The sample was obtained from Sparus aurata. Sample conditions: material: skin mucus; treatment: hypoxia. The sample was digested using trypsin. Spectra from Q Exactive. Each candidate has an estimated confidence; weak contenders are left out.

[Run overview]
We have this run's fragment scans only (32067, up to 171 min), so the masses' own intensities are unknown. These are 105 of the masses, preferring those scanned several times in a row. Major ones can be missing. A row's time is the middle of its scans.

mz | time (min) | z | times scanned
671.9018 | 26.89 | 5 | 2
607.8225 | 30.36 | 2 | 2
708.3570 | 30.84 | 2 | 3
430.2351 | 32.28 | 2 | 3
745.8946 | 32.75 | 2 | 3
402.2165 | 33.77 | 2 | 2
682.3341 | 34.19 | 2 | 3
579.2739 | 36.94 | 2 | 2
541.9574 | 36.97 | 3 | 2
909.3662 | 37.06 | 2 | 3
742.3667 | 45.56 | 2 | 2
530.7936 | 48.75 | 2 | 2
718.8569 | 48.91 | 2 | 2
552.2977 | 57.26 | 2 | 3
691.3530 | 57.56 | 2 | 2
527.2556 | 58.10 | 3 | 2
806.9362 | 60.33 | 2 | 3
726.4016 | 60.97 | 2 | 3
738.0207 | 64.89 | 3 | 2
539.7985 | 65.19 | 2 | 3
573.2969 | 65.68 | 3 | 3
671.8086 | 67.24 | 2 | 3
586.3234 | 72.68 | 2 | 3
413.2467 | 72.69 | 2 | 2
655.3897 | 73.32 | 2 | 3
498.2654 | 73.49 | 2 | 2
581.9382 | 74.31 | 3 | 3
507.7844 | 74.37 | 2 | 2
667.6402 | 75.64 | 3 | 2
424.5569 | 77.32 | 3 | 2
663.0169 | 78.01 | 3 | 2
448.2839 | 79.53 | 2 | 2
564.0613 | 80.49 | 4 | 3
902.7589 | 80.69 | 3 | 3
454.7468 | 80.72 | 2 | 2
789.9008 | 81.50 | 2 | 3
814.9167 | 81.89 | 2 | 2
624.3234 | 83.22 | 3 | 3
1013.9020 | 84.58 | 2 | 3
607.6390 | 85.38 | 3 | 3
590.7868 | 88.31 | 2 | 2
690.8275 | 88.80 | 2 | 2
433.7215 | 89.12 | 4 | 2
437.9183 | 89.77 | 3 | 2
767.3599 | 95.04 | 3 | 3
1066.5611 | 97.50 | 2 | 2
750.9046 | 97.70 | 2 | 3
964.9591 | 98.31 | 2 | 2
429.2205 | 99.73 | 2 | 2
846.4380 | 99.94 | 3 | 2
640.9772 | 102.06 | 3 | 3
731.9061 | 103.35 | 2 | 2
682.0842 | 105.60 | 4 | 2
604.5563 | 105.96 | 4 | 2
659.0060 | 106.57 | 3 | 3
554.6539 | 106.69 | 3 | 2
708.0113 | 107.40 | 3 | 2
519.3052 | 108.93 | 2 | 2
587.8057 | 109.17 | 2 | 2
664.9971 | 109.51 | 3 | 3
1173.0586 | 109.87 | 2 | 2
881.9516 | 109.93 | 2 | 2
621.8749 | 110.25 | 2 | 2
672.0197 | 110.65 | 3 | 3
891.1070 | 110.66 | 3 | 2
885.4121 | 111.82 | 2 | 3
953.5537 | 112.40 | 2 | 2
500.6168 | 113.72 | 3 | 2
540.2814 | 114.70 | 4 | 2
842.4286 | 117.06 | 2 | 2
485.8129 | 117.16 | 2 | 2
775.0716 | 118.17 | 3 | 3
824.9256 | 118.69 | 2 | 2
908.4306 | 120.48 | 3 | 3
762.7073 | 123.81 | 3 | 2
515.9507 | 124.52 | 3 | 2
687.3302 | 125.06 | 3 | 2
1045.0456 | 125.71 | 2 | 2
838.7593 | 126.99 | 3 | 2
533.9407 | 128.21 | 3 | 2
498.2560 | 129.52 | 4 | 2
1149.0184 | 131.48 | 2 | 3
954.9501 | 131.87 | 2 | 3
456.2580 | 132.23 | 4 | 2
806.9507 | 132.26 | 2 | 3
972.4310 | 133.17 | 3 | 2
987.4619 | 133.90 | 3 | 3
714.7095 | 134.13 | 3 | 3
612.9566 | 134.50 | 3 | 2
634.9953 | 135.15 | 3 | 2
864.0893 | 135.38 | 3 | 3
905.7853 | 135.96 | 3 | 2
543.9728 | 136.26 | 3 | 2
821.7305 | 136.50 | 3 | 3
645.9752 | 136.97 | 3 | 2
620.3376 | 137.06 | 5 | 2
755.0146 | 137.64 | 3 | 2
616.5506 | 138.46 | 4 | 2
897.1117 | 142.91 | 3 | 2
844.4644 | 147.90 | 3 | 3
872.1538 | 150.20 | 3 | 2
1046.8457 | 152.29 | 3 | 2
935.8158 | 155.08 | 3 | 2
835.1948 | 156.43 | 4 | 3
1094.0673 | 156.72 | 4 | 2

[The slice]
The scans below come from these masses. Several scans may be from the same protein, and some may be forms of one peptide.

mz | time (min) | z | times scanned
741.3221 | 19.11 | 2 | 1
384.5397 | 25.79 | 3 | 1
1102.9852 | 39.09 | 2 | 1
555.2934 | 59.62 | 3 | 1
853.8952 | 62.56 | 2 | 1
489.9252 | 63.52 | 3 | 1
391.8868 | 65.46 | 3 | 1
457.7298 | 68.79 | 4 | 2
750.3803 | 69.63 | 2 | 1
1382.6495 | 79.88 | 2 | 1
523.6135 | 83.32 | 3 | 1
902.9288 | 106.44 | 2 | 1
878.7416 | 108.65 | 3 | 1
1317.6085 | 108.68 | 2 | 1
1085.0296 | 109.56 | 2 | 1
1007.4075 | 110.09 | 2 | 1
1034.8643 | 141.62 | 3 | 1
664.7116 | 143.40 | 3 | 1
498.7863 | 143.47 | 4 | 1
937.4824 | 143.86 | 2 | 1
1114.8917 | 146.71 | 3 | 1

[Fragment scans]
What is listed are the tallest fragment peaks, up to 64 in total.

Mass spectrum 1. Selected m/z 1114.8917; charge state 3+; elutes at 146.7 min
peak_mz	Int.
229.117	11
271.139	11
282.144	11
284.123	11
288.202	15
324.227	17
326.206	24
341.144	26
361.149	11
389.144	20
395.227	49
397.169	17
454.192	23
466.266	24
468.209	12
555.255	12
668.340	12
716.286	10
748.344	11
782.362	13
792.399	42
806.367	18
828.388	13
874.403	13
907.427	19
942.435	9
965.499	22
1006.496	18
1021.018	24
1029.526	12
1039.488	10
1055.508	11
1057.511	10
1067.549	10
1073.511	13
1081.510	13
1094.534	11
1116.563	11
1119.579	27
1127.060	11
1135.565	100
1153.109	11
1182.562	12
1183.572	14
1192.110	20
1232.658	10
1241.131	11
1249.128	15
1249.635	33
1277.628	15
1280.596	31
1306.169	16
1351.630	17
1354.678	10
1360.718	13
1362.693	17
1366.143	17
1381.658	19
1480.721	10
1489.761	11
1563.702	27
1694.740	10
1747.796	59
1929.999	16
Best candidate: EGLDGFNLNLPDQPETLEQILVDC[+57.0215]RDTLK (fairly high)
Assignments:
229.12: LD internal
282.14: b3-H2O
341.14: PDQ internal
397.17: b4-H2O
454.19: b5-H2O
716.29: b7-NH3
792.40: y6
828.39: b8-H2O
907.43: y7
942.44: b9-H2O
965.50: y16^2
1006.50: y8
1021.02: y17-NH3^2
1029.53: y17^2
1055.51: b10-H2O
1119.58: y9
1127.06: y19-NH3^2
1135.57: y19^2
1192.11: y20^2
1232.66: y10
1249.13: y21^2
1249.64: y21^2+i
1360.72: y11
1362.69: y23^2
1489.76: y12
1930.00: y16

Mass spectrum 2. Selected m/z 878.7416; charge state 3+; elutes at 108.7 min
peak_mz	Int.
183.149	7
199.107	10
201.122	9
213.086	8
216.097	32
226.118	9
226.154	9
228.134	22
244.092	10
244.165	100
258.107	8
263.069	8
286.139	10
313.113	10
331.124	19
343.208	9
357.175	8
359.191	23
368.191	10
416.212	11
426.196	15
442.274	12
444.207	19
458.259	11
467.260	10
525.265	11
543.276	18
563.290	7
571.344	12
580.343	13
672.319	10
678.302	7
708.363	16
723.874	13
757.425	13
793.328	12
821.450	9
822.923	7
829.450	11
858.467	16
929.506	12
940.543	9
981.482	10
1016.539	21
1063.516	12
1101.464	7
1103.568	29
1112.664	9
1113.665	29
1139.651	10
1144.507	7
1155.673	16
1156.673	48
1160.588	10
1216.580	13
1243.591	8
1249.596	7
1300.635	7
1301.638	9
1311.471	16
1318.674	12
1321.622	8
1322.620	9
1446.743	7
Best candidate: SAGDLVEQEGDSQSQSSATWLVDPK (high)
Assignments:
213.09: DP internal
216.10: b3
226.15: y2-H2O
244.09: AGD internal
244.17: y2
258.11: EQ internal
286.14: GDL internal
313.11: b4-H2O
331.12: b4
357.18: VEQ internal
359.19: y3
416.21: a5
426.20: b5-H2O
444.21: b5
458.26: y4
525.27: b6-H2O
543.28: b6
571.34: y5
672.32: b7
757.43: y6
858.47: y7
929.51: y8
1016.54: y9
1101.46: b11
1103.57: y10
1300.64: y12-H2O
1301.64: y12-NH3
1318.67: y12
Likely interfering peptide: LNYDWSDANLGYPAR [z=2] - b2 228.13, y3 343.21, y5 563.29, y10 1063.52, y11 1249.60

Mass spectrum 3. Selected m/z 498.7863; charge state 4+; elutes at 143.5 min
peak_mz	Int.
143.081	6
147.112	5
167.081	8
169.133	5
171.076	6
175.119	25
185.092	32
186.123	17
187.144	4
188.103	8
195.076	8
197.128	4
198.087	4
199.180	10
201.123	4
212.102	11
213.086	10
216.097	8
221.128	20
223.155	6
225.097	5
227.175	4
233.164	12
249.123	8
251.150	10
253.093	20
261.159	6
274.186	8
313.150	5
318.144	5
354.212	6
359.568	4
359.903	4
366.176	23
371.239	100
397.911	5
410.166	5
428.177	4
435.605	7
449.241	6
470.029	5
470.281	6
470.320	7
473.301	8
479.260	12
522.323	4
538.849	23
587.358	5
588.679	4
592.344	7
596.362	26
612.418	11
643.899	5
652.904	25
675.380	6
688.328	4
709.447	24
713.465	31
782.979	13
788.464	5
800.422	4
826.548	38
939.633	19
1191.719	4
Best candidate: DPNTFLIDHLLTLKPVR (high)
Assignments:
169.13: PV-CO internal
175.12: y1
185.09: a2
186.12: y3^2
188.10: NT-CO internal
195.08: b2-H2O
197.13: PV internal
198.09: NT-H2O internal
199.18: LI-CO internal
212.10: PN internal
213.09: b2
216.10: NT internal
221.13: TF-CO internal
223.16: HL-CO internal
225.10: DH-CO internal
227.18: LI internal
233.16: FL-CO internal
249.12: TF internal
251.15: HL internal
253.09: DH internal
261.16: FL internal
274.19: y2
313.15: PNT internal
354.21: y3-NH3
359.57: y9^3
359.90: y9^3+i
366.18: IDH internal
371.24: y3
397.91: y10^3
410.17: b4-H2O
428.18: b4
435.61: y11^3
470.03: y16^4
470.28: y16^4+i
470.32: y8^2
473.30: y12^3
479.26: LIDH internal
522.32: y13^3
538.85: y9^2
587.36: y10-H2O^2
596.36: y10^2
612.42: y5
643.90: y11-H2O^2
652.90: y11^2
688.33: b6
709.45: y12^2
713.47: y6
782.98: y13^2
826.55: y7
939.63: y8
1191.72: y10

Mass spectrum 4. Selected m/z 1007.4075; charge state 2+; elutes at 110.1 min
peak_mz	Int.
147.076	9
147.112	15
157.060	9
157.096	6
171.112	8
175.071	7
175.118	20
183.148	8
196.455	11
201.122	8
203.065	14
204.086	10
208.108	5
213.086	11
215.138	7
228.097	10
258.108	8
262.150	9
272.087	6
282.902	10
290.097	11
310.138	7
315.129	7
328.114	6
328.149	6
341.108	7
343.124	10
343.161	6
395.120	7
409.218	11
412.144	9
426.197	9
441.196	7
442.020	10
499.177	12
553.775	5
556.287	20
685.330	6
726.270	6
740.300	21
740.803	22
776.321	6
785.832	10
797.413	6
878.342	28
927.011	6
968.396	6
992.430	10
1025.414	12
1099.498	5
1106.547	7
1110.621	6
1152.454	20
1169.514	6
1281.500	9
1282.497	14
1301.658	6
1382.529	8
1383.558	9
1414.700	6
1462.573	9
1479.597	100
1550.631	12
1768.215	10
Best candidate: unknown

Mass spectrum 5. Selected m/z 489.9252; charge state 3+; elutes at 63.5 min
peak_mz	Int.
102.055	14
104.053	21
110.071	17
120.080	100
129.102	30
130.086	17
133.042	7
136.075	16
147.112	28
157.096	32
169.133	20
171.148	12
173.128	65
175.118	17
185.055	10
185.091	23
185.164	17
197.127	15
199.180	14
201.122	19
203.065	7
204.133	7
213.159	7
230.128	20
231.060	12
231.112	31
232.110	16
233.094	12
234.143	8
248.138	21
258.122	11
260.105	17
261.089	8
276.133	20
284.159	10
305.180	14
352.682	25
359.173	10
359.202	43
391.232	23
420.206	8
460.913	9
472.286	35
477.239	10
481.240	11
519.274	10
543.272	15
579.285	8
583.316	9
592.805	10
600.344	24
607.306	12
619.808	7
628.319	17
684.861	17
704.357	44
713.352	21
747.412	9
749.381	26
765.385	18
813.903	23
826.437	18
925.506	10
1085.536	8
Best candidate: SPVVC[+57.0215]VLGHVDTGK (high)
Assignments:
110.07: immonium H
129.10: y1-H2O
130.09: y1-NH3
133.04: immonium C(cam)
147.11: y1
157.10: a2
185.09: b2
204.13: y2
284.16: b3
305.18: y3
359.17: VVC[+57.0215] internal
420.21: y4
460.91: y13^3
519.27: y5
543.27: y10^2
592.81: y11^2
713.35: y7
826.44: y8
925.51: y9
1085.54: y10

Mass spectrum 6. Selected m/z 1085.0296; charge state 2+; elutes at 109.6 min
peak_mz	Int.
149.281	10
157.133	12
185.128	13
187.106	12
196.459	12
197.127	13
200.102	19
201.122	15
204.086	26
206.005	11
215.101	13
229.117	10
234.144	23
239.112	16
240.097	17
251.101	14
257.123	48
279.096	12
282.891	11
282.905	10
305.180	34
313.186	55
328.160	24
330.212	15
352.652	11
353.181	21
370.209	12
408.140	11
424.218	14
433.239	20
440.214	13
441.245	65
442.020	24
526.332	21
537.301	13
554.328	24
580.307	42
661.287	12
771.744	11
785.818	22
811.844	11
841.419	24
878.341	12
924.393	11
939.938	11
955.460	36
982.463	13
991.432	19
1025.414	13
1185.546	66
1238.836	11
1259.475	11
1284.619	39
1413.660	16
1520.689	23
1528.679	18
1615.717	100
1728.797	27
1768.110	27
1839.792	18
Best candidate: LAQQISDEVTENNFFQASK (high)
Assignments:
157.13: a2
185.13: b2
200.10: AQ internal
201.12: IS internal
229.12: EV internal
234.14: y2
257.12: QQ internal
305.18: y3
313.19: b3
328.16: AQQ internal
370.21: QQI internal
424.22: b4-NH3
433.24: y4
441.25: b4
526.33: a5
537.30: b5-NH3
554.33: b5
580.31: y5
841.42: y7
955.46: y8
1185.55: y10
1284.62: y11
1413.66: y12
1528.68: y13
1615.72: y14
1728.80: y15

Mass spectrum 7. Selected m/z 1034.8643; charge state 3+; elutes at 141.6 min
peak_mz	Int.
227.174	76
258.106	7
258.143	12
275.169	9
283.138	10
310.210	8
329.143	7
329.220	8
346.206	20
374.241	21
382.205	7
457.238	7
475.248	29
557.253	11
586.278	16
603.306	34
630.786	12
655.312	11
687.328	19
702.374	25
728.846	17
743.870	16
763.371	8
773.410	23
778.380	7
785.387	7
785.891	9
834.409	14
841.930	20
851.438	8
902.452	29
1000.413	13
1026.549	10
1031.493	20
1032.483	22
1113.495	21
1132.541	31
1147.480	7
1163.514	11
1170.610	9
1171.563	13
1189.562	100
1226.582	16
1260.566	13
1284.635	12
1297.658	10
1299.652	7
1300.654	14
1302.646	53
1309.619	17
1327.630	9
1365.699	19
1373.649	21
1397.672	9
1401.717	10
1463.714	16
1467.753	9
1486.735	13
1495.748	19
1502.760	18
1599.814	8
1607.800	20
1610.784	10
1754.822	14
Best candidate: IIFPTADDKDQELITVIGTEEAVQEAQK via the M+1 peak (fairly high)
Assignments:
227.17: b2
258.11: QE internal
258.14: y2-NH3
275.17: y2
329.14: QEA internal
346.21: y3
374.24: b3
457.24: y4-H2O
475.25: y4
586.28: y5-NH3
603.31: y5
687.33: b12^2
702.37: y6
743.87: b13^2
773.41: y7
841.93: b15-H2O^2
902.45: y8
1031.49: y9
1132.54: y10
1189.56: y11
1284.64: y12-H2O
1302.65: y12
1373.65: b12
1401.72: y13
1486.74: b13
1502.76: y14
1599.81: b14

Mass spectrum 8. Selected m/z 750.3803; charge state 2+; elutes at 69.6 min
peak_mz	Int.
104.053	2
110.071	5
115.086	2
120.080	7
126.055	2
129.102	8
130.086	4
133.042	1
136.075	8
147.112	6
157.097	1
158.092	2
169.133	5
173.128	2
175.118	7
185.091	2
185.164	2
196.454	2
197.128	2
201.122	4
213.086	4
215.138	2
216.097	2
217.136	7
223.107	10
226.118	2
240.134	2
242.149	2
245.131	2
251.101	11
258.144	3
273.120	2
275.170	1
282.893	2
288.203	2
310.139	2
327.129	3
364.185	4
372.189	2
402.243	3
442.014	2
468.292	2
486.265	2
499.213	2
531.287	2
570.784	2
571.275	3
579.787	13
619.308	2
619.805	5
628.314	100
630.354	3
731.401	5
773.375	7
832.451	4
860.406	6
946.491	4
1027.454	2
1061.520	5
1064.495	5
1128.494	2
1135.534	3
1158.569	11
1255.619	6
Best candidate: LMPPDNTTVENLR (high)
Assignments:
104.05: immonium M
158.09: y1-NH3
173.13: TV-CO internal
175.12: y1
185.09: PD-CO internal
201.12: TV internal
213.09: PD internal
216.10: NT internal
217.14: a2
245.13: b2
288.20: y2
310.14: PPD internal
327.13: PDN internal
402.24: y3
531.29: y4
570.78: y10-H2O^2
571.28: y10-NH3^2
579.79: y10^2
619.31: y11-H2O^2
619.81: y11-NH3^2
628.31: y11^2
630.35: y5
731.40: y6
832.45: y7
946.49: y8
1061.52: y9
1158.57: y10
1255.62: y11

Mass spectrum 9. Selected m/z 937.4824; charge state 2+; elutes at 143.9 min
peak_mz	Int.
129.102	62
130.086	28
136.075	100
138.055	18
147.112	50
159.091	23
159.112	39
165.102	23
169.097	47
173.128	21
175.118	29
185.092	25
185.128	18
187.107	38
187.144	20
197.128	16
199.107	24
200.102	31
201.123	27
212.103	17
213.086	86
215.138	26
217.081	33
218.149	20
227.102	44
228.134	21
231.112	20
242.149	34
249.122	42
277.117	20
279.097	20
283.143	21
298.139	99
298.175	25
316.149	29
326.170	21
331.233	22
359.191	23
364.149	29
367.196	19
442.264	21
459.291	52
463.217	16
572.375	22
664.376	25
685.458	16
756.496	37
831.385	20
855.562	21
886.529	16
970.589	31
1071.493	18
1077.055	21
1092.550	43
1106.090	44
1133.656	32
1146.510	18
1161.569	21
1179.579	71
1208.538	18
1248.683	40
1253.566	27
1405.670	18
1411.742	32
Best candidate: unassigned

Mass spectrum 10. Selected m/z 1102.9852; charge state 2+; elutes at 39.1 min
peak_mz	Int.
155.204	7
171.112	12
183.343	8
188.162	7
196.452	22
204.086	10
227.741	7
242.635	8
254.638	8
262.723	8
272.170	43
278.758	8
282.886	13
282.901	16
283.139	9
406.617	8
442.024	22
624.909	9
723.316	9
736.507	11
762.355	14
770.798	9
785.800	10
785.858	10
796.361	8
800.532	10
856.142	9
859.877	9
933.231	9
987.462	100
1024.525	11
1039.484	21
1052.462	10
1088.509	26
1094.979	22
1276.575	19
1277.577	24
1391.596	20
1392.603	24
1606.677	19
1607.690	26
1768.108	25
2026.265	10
Best candidate: TPGQSQSQDGMTPQSGGGMTPR (fairly high)
Assignments:
171.11: a2
272.17: y2
283.14: PGQ internal
762.36: y8
796.36: b8-H2O
987.46: y10
1052.46: y21^2
1088.51: y11
1276.58: y13
1277.58: y13+i
1391.60: y14
1392.60: y14+i
1606.68: y16
1607.69: y16+i

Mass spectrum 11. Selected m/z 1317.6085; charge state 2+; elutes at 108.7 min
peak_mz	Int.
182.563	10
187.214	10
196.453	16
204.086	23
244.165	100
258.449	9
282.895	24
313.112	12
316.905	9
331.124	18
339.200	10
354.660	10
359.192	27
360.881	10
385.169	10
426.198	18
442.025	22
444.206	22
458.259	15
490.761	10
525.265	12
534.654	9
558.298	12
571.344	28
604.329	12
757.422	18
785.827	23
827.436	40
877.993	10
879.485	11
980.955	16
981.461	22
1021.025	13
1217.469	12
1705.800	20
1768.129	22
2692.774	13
Same neutral mass as scan 2, at another charge and at about the same time. The peaks in common include that scan's b4, b5, y2, y3, y4, y5 and y6.
Best candidate: SAGDLVEQEGDSQSQSSATWLVDPK (fairly high)
Assignments:
244.17: y2
313.11: b4-H2O
331.12: b4
359.19: y3
426.20: b5-H2O
444.21: b5
458.26: y4
525.27: b6-H2O
571.34: y5
757.42: y6
1705.80: y16

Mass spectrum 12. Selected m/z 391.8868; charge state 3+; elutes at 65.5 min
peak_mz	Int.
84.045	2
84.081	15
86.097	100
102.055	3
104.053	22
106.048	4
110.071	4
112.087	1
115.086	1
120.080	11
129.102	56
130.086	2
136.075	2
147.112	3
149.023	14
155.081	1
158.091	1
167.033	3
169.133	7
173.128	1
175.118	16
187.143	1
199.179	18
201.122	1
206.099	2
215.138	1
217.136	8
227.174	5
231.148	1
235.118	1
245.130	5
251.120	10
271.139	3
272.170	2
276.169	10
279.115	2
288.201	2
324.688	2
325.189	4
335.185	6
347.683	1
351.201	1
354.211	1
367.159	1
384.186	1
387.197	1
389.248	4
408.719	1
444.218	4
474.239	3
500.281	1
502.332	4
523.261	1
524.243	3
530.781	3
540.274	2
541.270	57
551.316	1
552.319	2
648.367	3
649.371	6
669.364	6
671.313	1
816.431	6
Best candidate: ILMFKPGPDR (high)
Assignments:
84.08: immonium K-NH3
86.10: immonium L/I
104.05: immonium M
112.09: immonium R-NH3
120.08: immonium F
155.08: PG internal
158.09: y1-NH3
175.12: y1
199.18: a2
217.14: LM-CO internal
227.17: b2
245.13: LM internal
251.12: MF-CO internal
271.14: y5^2
276.17: FK internal
279.12: MF internal
335.19: y6^2
367.16: PGPD internal
387.20: y3
408.72: y7^2
444.22: y4
474.24: y8^2
523.26: y5-H2O
524.24: y5-NH3
530.78: y9^2
541.27: y5
669.36: y6
816.43: y7

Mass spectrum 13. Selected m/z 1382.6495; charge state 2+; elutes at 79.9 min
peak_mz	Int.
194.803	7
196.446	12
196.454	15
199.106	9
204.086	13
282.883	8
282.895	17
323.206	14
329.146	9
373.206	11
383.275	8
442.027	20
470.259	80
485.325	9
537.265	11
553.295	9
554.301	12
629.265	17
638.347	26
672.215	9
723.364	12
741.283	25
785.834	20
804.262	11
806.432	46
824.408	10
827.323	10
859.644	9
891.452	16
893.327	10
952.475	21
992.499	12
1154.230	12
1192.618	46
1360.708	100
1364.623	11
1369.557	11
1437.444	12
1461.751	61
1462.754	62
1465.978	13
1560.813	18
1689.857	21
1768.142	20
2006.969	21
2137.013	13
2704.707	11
Best candidate: AQENWESTEEVTPAPTSTPAPAPPKE (fairly high)
Assignments:
199.11: TP internal
323.21: PPK internal
329.15: b3
373.21: y3
470.26: y4
629.27: b5
638.35: y6
741.28: b6-NH3
806.43: y8
827.32: b7-H2O
1192.62: y12
1360.71: y14
1461.75: y15
1462.75: y15+i
1560.81: y16
1689.86: y17
2006.97: y20

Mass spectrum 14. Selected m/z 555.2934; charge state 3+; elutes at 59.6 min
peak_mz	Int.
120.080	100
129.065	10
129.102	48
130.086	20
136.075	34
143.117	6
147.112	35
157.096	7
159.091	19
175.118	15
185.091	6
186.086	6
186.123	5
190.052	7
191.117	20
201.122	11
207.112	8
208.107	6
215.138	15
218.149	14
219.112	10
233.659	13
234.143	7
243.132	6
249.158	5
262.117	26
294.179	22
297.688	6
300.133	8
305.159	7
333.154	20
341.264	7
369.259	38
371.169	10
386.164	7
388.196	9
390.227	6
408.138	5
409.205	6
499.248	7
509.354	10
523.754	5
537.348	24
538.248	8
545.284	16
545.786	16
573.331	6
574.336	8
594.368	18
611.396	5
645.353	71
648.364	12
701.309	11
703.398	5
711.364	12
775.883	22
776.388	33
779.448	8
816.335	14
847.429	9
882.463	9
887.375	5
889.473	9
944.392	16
Best candidate: IEERPETYESLVAK (fairly high)
Assignments:
129.10: y1-H2O
130.09: y1-NH3
136.08: immonium Y
147.11: y1
201.12: y2-NH3
215.14: a2
218.15: y2
243.13: b2
711.36: y12^2
775.88: y13^2
776.39: y13^2+i

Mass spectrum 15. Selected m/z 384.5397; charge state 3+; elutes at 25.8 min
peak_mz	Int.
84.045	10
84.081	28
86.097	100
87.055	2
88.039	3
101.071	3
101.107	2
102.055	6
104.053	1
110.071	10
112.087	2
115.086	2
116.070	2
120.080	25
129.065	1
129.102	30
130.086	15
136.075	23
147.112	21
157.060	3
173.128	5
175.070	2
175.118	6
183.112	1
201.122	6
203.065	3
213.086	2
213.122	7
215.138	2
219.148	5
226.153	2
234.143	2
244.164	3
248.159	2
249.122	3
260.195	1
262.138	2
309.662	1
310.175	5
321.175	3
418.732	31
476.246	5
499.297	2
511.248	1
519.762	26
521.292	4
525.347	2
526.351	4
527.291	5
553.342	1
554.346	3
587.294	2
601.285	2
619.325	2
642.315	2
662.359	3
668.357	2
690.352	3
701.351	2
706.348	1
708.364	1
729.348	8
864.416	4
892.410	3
Best candidate: LSDLREQYK (high)
Assignments:
84.05: immonium E-H2O
84.08: immonium K-NH3
86.10: immonium L/I
88.04: immonium D
101.07: immonium Q
101.11: immonium K
102.06: immonium E
112.09: immonium R-NH3
129.10: y1-H2O
130.09: y1-NH3
136.08: immonium Y
147.11: y1
173.13: a2
175.07: SD-CO internal
183.11: b2-H2O
201.12: b2
203.07: SD internal
310.18: y2
418.73: y6^2
476.25: y7^2
511.25: y8-NH3^2
519.76: y8^2
527.29: LREQ internal
706.35: y5-NH3

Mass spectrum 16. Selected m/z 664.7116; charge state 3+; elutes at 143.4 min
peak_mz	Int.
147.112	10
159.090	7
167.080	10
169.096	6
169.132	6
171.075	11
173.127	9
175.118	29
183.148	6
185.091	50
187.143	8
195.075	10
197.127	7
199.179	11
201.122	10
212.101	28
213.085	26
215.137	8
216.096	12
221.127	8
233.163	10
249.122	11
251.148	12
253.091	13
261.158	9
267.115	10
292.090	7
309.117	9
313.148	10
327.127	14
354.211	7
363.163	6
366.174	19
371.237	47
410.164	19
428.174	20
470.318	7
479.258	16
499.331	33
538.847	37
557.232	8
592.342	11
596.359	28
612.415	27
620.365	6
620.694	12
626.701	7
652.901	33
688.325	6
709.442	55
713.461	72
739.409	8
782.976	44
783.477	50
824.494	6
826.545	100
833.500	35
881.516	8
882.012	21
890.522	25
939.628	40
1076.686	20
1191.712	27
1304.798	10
Same neutral mass as scan 3, in a different charge state and at about the same time. Recurring here: that scan's y8, y8^2, y9^2, y10, y10^2, y11^2, y12^2 and y13^2.
Best candidate: DPNTFLIDHLLTLKPVR (high)
Assignments:
169.13: PV-CO internal
175.12: y1
185.09: a2
187.14: LT-CO internal
195.08: b2-H2O
197.13: PV internal
212.10: PN internal
213.09: b2
215.14: LT internal
216.10: NT internal
221.13: TF-CO internal
233.16: FL-CO internal
249.12: TF internal
251.15: HL internal
253.09: DH internal
261.16: FL internal
309.12: b3-H2O
313.15: PNT internal
327.13: b3
354.21: y3-NH3
363.16: NTF internal
366.17: IDH internal
371.24: y3
410.16: b4-H2O
428.17: b4
470.32: y8^2
479.26: LIDH internal
499.33: y4
538.85: y9^2
557.23: b5-H2O
596.36: y10^2
612.42: y5
652.90: y11^2
688.33: b6
709.44: y12^2
713.46: y6
782.98: y13^2
783.48: y13^2+i
824.49: y14-H2O^2
826.55: y7
833.50: y14^2
881.52: y15-H2O^2
882.01: y15-NH3^2
890.52: y15^2
939.63: y8
1076.69: y9
1191.71: y10
1304.80: y11

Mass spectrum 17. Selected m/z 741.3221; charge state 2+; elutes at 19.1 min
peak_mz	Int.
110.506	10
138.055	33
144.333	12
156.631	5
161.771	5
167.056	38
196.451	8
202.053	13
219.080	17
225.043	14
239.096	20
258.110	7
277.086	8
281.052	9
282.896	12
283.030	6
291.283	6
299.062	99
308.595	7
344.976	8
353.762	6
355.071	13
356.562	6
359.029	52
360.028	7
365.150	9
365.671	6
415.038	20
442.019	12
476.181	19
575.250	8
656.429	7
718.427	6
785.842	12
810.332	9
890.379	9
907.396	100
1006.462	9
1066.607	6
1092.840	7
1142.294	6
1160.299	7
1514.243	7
Best candidate: AM[+15.9949]EQVPQC[+57.0215]SSNSK (fairly high)
Assignments:
219.08: b2
476.18: b4
575.25: b5
907.40: y8
1006.46: y9

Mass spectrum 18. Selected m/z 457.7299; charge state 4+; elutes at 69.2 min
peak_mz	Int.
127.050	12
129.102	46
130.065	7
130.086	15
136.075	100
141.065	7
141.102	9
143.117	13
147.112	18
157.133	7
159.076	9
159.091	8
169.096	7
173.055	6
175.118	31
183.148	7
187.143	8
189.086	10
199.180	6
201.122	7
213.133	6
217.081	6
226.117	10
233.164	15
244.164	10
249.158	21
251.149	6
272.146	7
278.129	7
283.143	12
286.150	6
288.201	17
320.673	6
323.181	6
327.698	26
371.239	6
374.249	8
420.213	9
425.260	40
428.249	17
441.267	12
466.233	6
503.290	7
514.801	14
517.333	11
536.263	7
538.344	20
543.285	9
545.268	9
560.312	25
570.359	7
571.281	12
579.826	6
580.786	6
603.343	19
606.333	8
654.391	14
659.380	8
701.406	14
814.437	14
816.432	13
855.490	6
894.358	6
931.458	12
Best candidate: GDERLPAGTDDYIHIR (high)
Assignments:
136.08: immonium Y
173.06: b2
175.12: y1
213.13: y3^2
226.12: PAG internal
288.20: y2
425.26: y3
466.23: y7^2
536.26: y9-H2O^2
538.34: y4
543.29: a5
545.27: y9^2
571.28: b5
580.79: y10^2
701.41: y5
816.43: y6
931.46: y7

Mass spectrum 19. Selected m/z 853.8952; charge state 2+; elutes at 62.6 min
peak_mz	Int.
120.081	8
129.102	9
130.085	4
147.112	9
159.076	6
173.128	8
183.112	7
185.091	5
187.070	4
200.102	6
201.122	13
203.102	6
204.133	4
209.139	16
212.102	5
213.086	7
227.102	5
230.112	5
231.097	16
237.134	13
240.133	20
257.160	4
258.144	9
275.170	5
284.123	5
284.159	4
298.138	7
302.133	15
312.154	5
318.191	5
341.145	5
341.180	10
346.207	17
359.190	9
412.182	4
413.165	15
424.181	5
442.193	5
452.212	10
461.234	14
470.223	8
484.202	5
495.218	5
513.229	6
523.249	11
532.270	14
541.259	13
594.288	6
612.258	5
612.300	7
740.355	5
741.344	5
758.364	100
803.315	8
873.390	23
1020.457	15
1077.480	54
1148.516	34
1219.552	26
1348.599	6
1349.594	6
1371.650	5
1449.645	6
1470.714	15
Best candidate: GTVTEAAGFDPEADAQK (high)
Assignments:
120.08: immonium F
129.10: y1-H2O
130.09: y1-NH3
147.11: y1
159.08: b2
173.13: TV-CO internal
183.11: TV-H2O internal
185.09: DP-CO internal
187.07: AD internal
200.10: AQ internal
201.12: TV internal
203.10: TE-CO internal
213.09: DP internal
227.10: PE internal
231.10: TE internal
240.13: b3-H2O
257.16: y2-H2O
258.14: b3
275.17: y2
284.12: TEA-H2O internal
298.14: PEA internal
302.13: TEA internal
341.18: b4-H2O
346.21: y3
359.19: b4
413.17: DPEA internal
461.23: y4
470.22: b5-H2O
484.20: PEADA internal
532.27: y5
541.26: b6-H2O
612.26: PEADAQ internal
612.30: b7-H2O
740.36: y7-H2O
741.34: y7-NH3
758.36: y7
873.39: y8
1020.46: y9
1077.48: y10
1148.52: y11
1219.55: y12
1348.60: y13
1349.59: y13+i
1449.65: y14

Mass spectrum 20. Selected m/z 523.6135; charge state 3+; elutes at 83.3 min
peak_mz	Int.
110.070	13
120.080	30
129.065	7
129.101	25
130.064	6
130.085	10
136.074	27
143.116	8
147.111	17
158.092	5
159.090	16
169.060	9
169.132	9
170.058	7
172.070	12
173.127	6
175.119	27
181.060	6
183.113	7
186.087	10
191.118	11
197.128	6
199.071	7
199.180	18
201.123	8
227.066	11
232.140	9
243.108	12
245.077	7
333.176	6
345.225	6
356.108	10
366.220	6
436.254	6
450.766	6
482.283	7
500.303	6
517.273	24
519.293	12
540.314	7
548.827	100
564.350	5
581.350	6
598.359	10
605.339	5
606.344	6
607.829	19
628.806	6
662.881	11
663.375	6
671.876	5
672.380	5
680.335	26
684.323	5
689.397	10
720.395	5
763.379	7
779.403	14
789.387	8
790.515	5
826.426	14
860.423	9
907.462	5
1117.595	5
Best candidate: EDEVPVLRDELVR (high)
Assignments:
158.09: y1-NH3
175.12: y1
227.07: b2-H2O
245.08: b2
356.11: b3-H2O
450.77: y7^2
500.30: y8^2
540.31: y9-NH3^2
548.83: y9^2
598.36: y10^2
662.88: y11^2
720.40: y12^2

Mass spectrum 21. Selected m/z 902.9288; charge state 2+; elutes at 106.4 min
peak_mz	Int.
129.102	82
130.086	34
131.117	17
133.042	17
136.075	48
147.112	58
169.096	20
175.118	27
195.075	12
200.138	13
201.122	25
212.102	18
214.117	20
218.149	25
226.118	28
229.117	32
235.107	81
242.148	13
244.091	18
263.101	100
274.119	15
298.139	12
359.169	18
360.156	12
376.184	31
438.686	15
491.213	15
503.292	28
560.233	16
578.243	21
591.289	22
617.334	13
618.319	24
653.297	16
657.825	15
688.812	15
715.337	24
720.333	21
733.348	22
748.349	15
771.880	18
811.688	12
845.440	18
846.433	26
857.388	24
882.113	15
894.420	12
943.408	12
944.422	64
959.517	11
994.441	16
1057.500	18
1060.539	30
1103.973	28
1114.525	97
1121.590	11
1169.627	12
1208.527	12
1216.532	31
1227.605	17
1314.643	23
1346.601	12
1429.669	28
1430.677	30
Best candidate: DFIDSLGLSHEQNMAK (high)
Assignments:
129.10: y1-H2O
130.09: y1-NH3
147.11: y1
200.14: y2-H2O
201.12: y2-NH3
218.15: y2
229.12: ID internal
235.11: a2
263.10: b2
376.18: b3
491.21: b4
560.23: b5-H2O
578.24: b5
591.29: y5
657.83: y12^2
715.34: y13^2
720.33: y6
748.35: b7
771.88: y14^2
857.39: y7
894.42: prec-NH3^2
944.42: y8
1057.50: y9
1114.53: y10
1227.61: y11
1314.64: y12
1429.67: y13
1430.68: y13+i

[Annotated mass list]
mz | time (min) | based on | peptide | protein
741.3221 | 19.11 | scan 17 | AM[+15.9949]EQVPQC[+57.0215]SSNSK | slc4a1ap
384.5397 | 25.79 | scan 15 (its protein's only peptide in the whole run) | LSDLREQYK | Si:dkey-85k7.12 (A0A671UR72) (rests on one peptide)
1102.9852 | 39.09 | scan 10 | TPGQSQSQDGMTPQSGGGMTPR | CDC5L
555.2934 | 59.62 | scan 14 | IEERPETYESLVAK | slc4a1ap
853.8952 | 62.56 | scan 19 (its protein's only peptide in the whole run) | GTVTEAAGFDPEADAQK | ANXA4 (rests on one peptide)
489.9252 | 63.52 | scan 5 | SPVVC[+57.0215]VLGHVDTGK | eif5b
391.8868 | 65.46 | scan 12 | ILMFKPGPDR | GNPDA1
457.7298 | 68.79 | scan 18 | GDERLPAGTDDYIHIR | EIF1
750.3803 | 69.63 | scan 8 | LMPPDNTTVENLR | USP9X
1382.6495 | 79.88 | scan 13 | AQENWESTEEVTPAPTSTPAPAPPKE | USP9X
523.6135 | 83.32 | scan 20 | EDEVPVLRDELVR | eif5b
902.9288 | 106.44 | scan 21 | DFIDSLGLSHEQNMAK | EIF3M
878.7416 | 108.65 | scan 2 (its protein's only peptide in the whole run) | SAGDLVEQEGDSQSQSSATWLVDPK | ANKS1A (rests on one peptide)
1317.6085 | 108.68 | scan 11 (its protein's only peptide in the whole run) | SAGDLVEQEGDSQSQSSATWLVDPK | ANKS1A (rests on one peptide)
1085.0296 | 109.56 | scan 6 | LAQQISDEVTENNFFQASK | USP9X
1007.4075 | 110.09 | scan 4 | unknown | -
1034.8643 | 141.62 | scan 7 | IIFPTADDKDQELITVIGTEEAVQEAQK via the M+1 peak | HDLBP
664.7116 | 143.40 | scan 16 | DPNTFLIDHLLTLKPVR | EIF3M
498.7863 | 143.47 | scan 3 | DPNTFLIDHLLTLKPVR | EIF3M
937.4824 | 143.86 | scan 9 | unknown | -
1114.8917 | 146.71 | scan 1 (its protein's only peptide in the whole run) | EGLDGFNLNLPDQPETLEQILVDC[+57.0215]RDTLK | gad3 (rests on one peptide)

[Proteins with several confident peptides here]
- Scans 3, 16 and 21: 2 peptides of Eukaryotic translation initiation factor 3 subunit M (EIF3M, A0A671VKU3). These scans cover residues 214-230 and 261-276 of its 375 residues.
- Scans 5 and 20: 2 peptides of Eukaryotic translation initiation factor 5B (eif5b, A0A671UB71). These scans cover residues 443-456 and 765-777 of its 1032 residues.
- Scans 6, 8 and 13: 3 peptides of ubiquitinyl hydrolase 1 (USP9X, A0A671XWB2). These scans cover residues 1063-1075, 1238-1256 and 2591-2616 of its 2616 residues.
- Scans 14 and 17: 2 peptides of Solute carrier family 4 member 1 adaptor protein (slc4a1ap, A0A671XXQ1). These scans cover residues 498-511 and 725-737 of its 812 residues.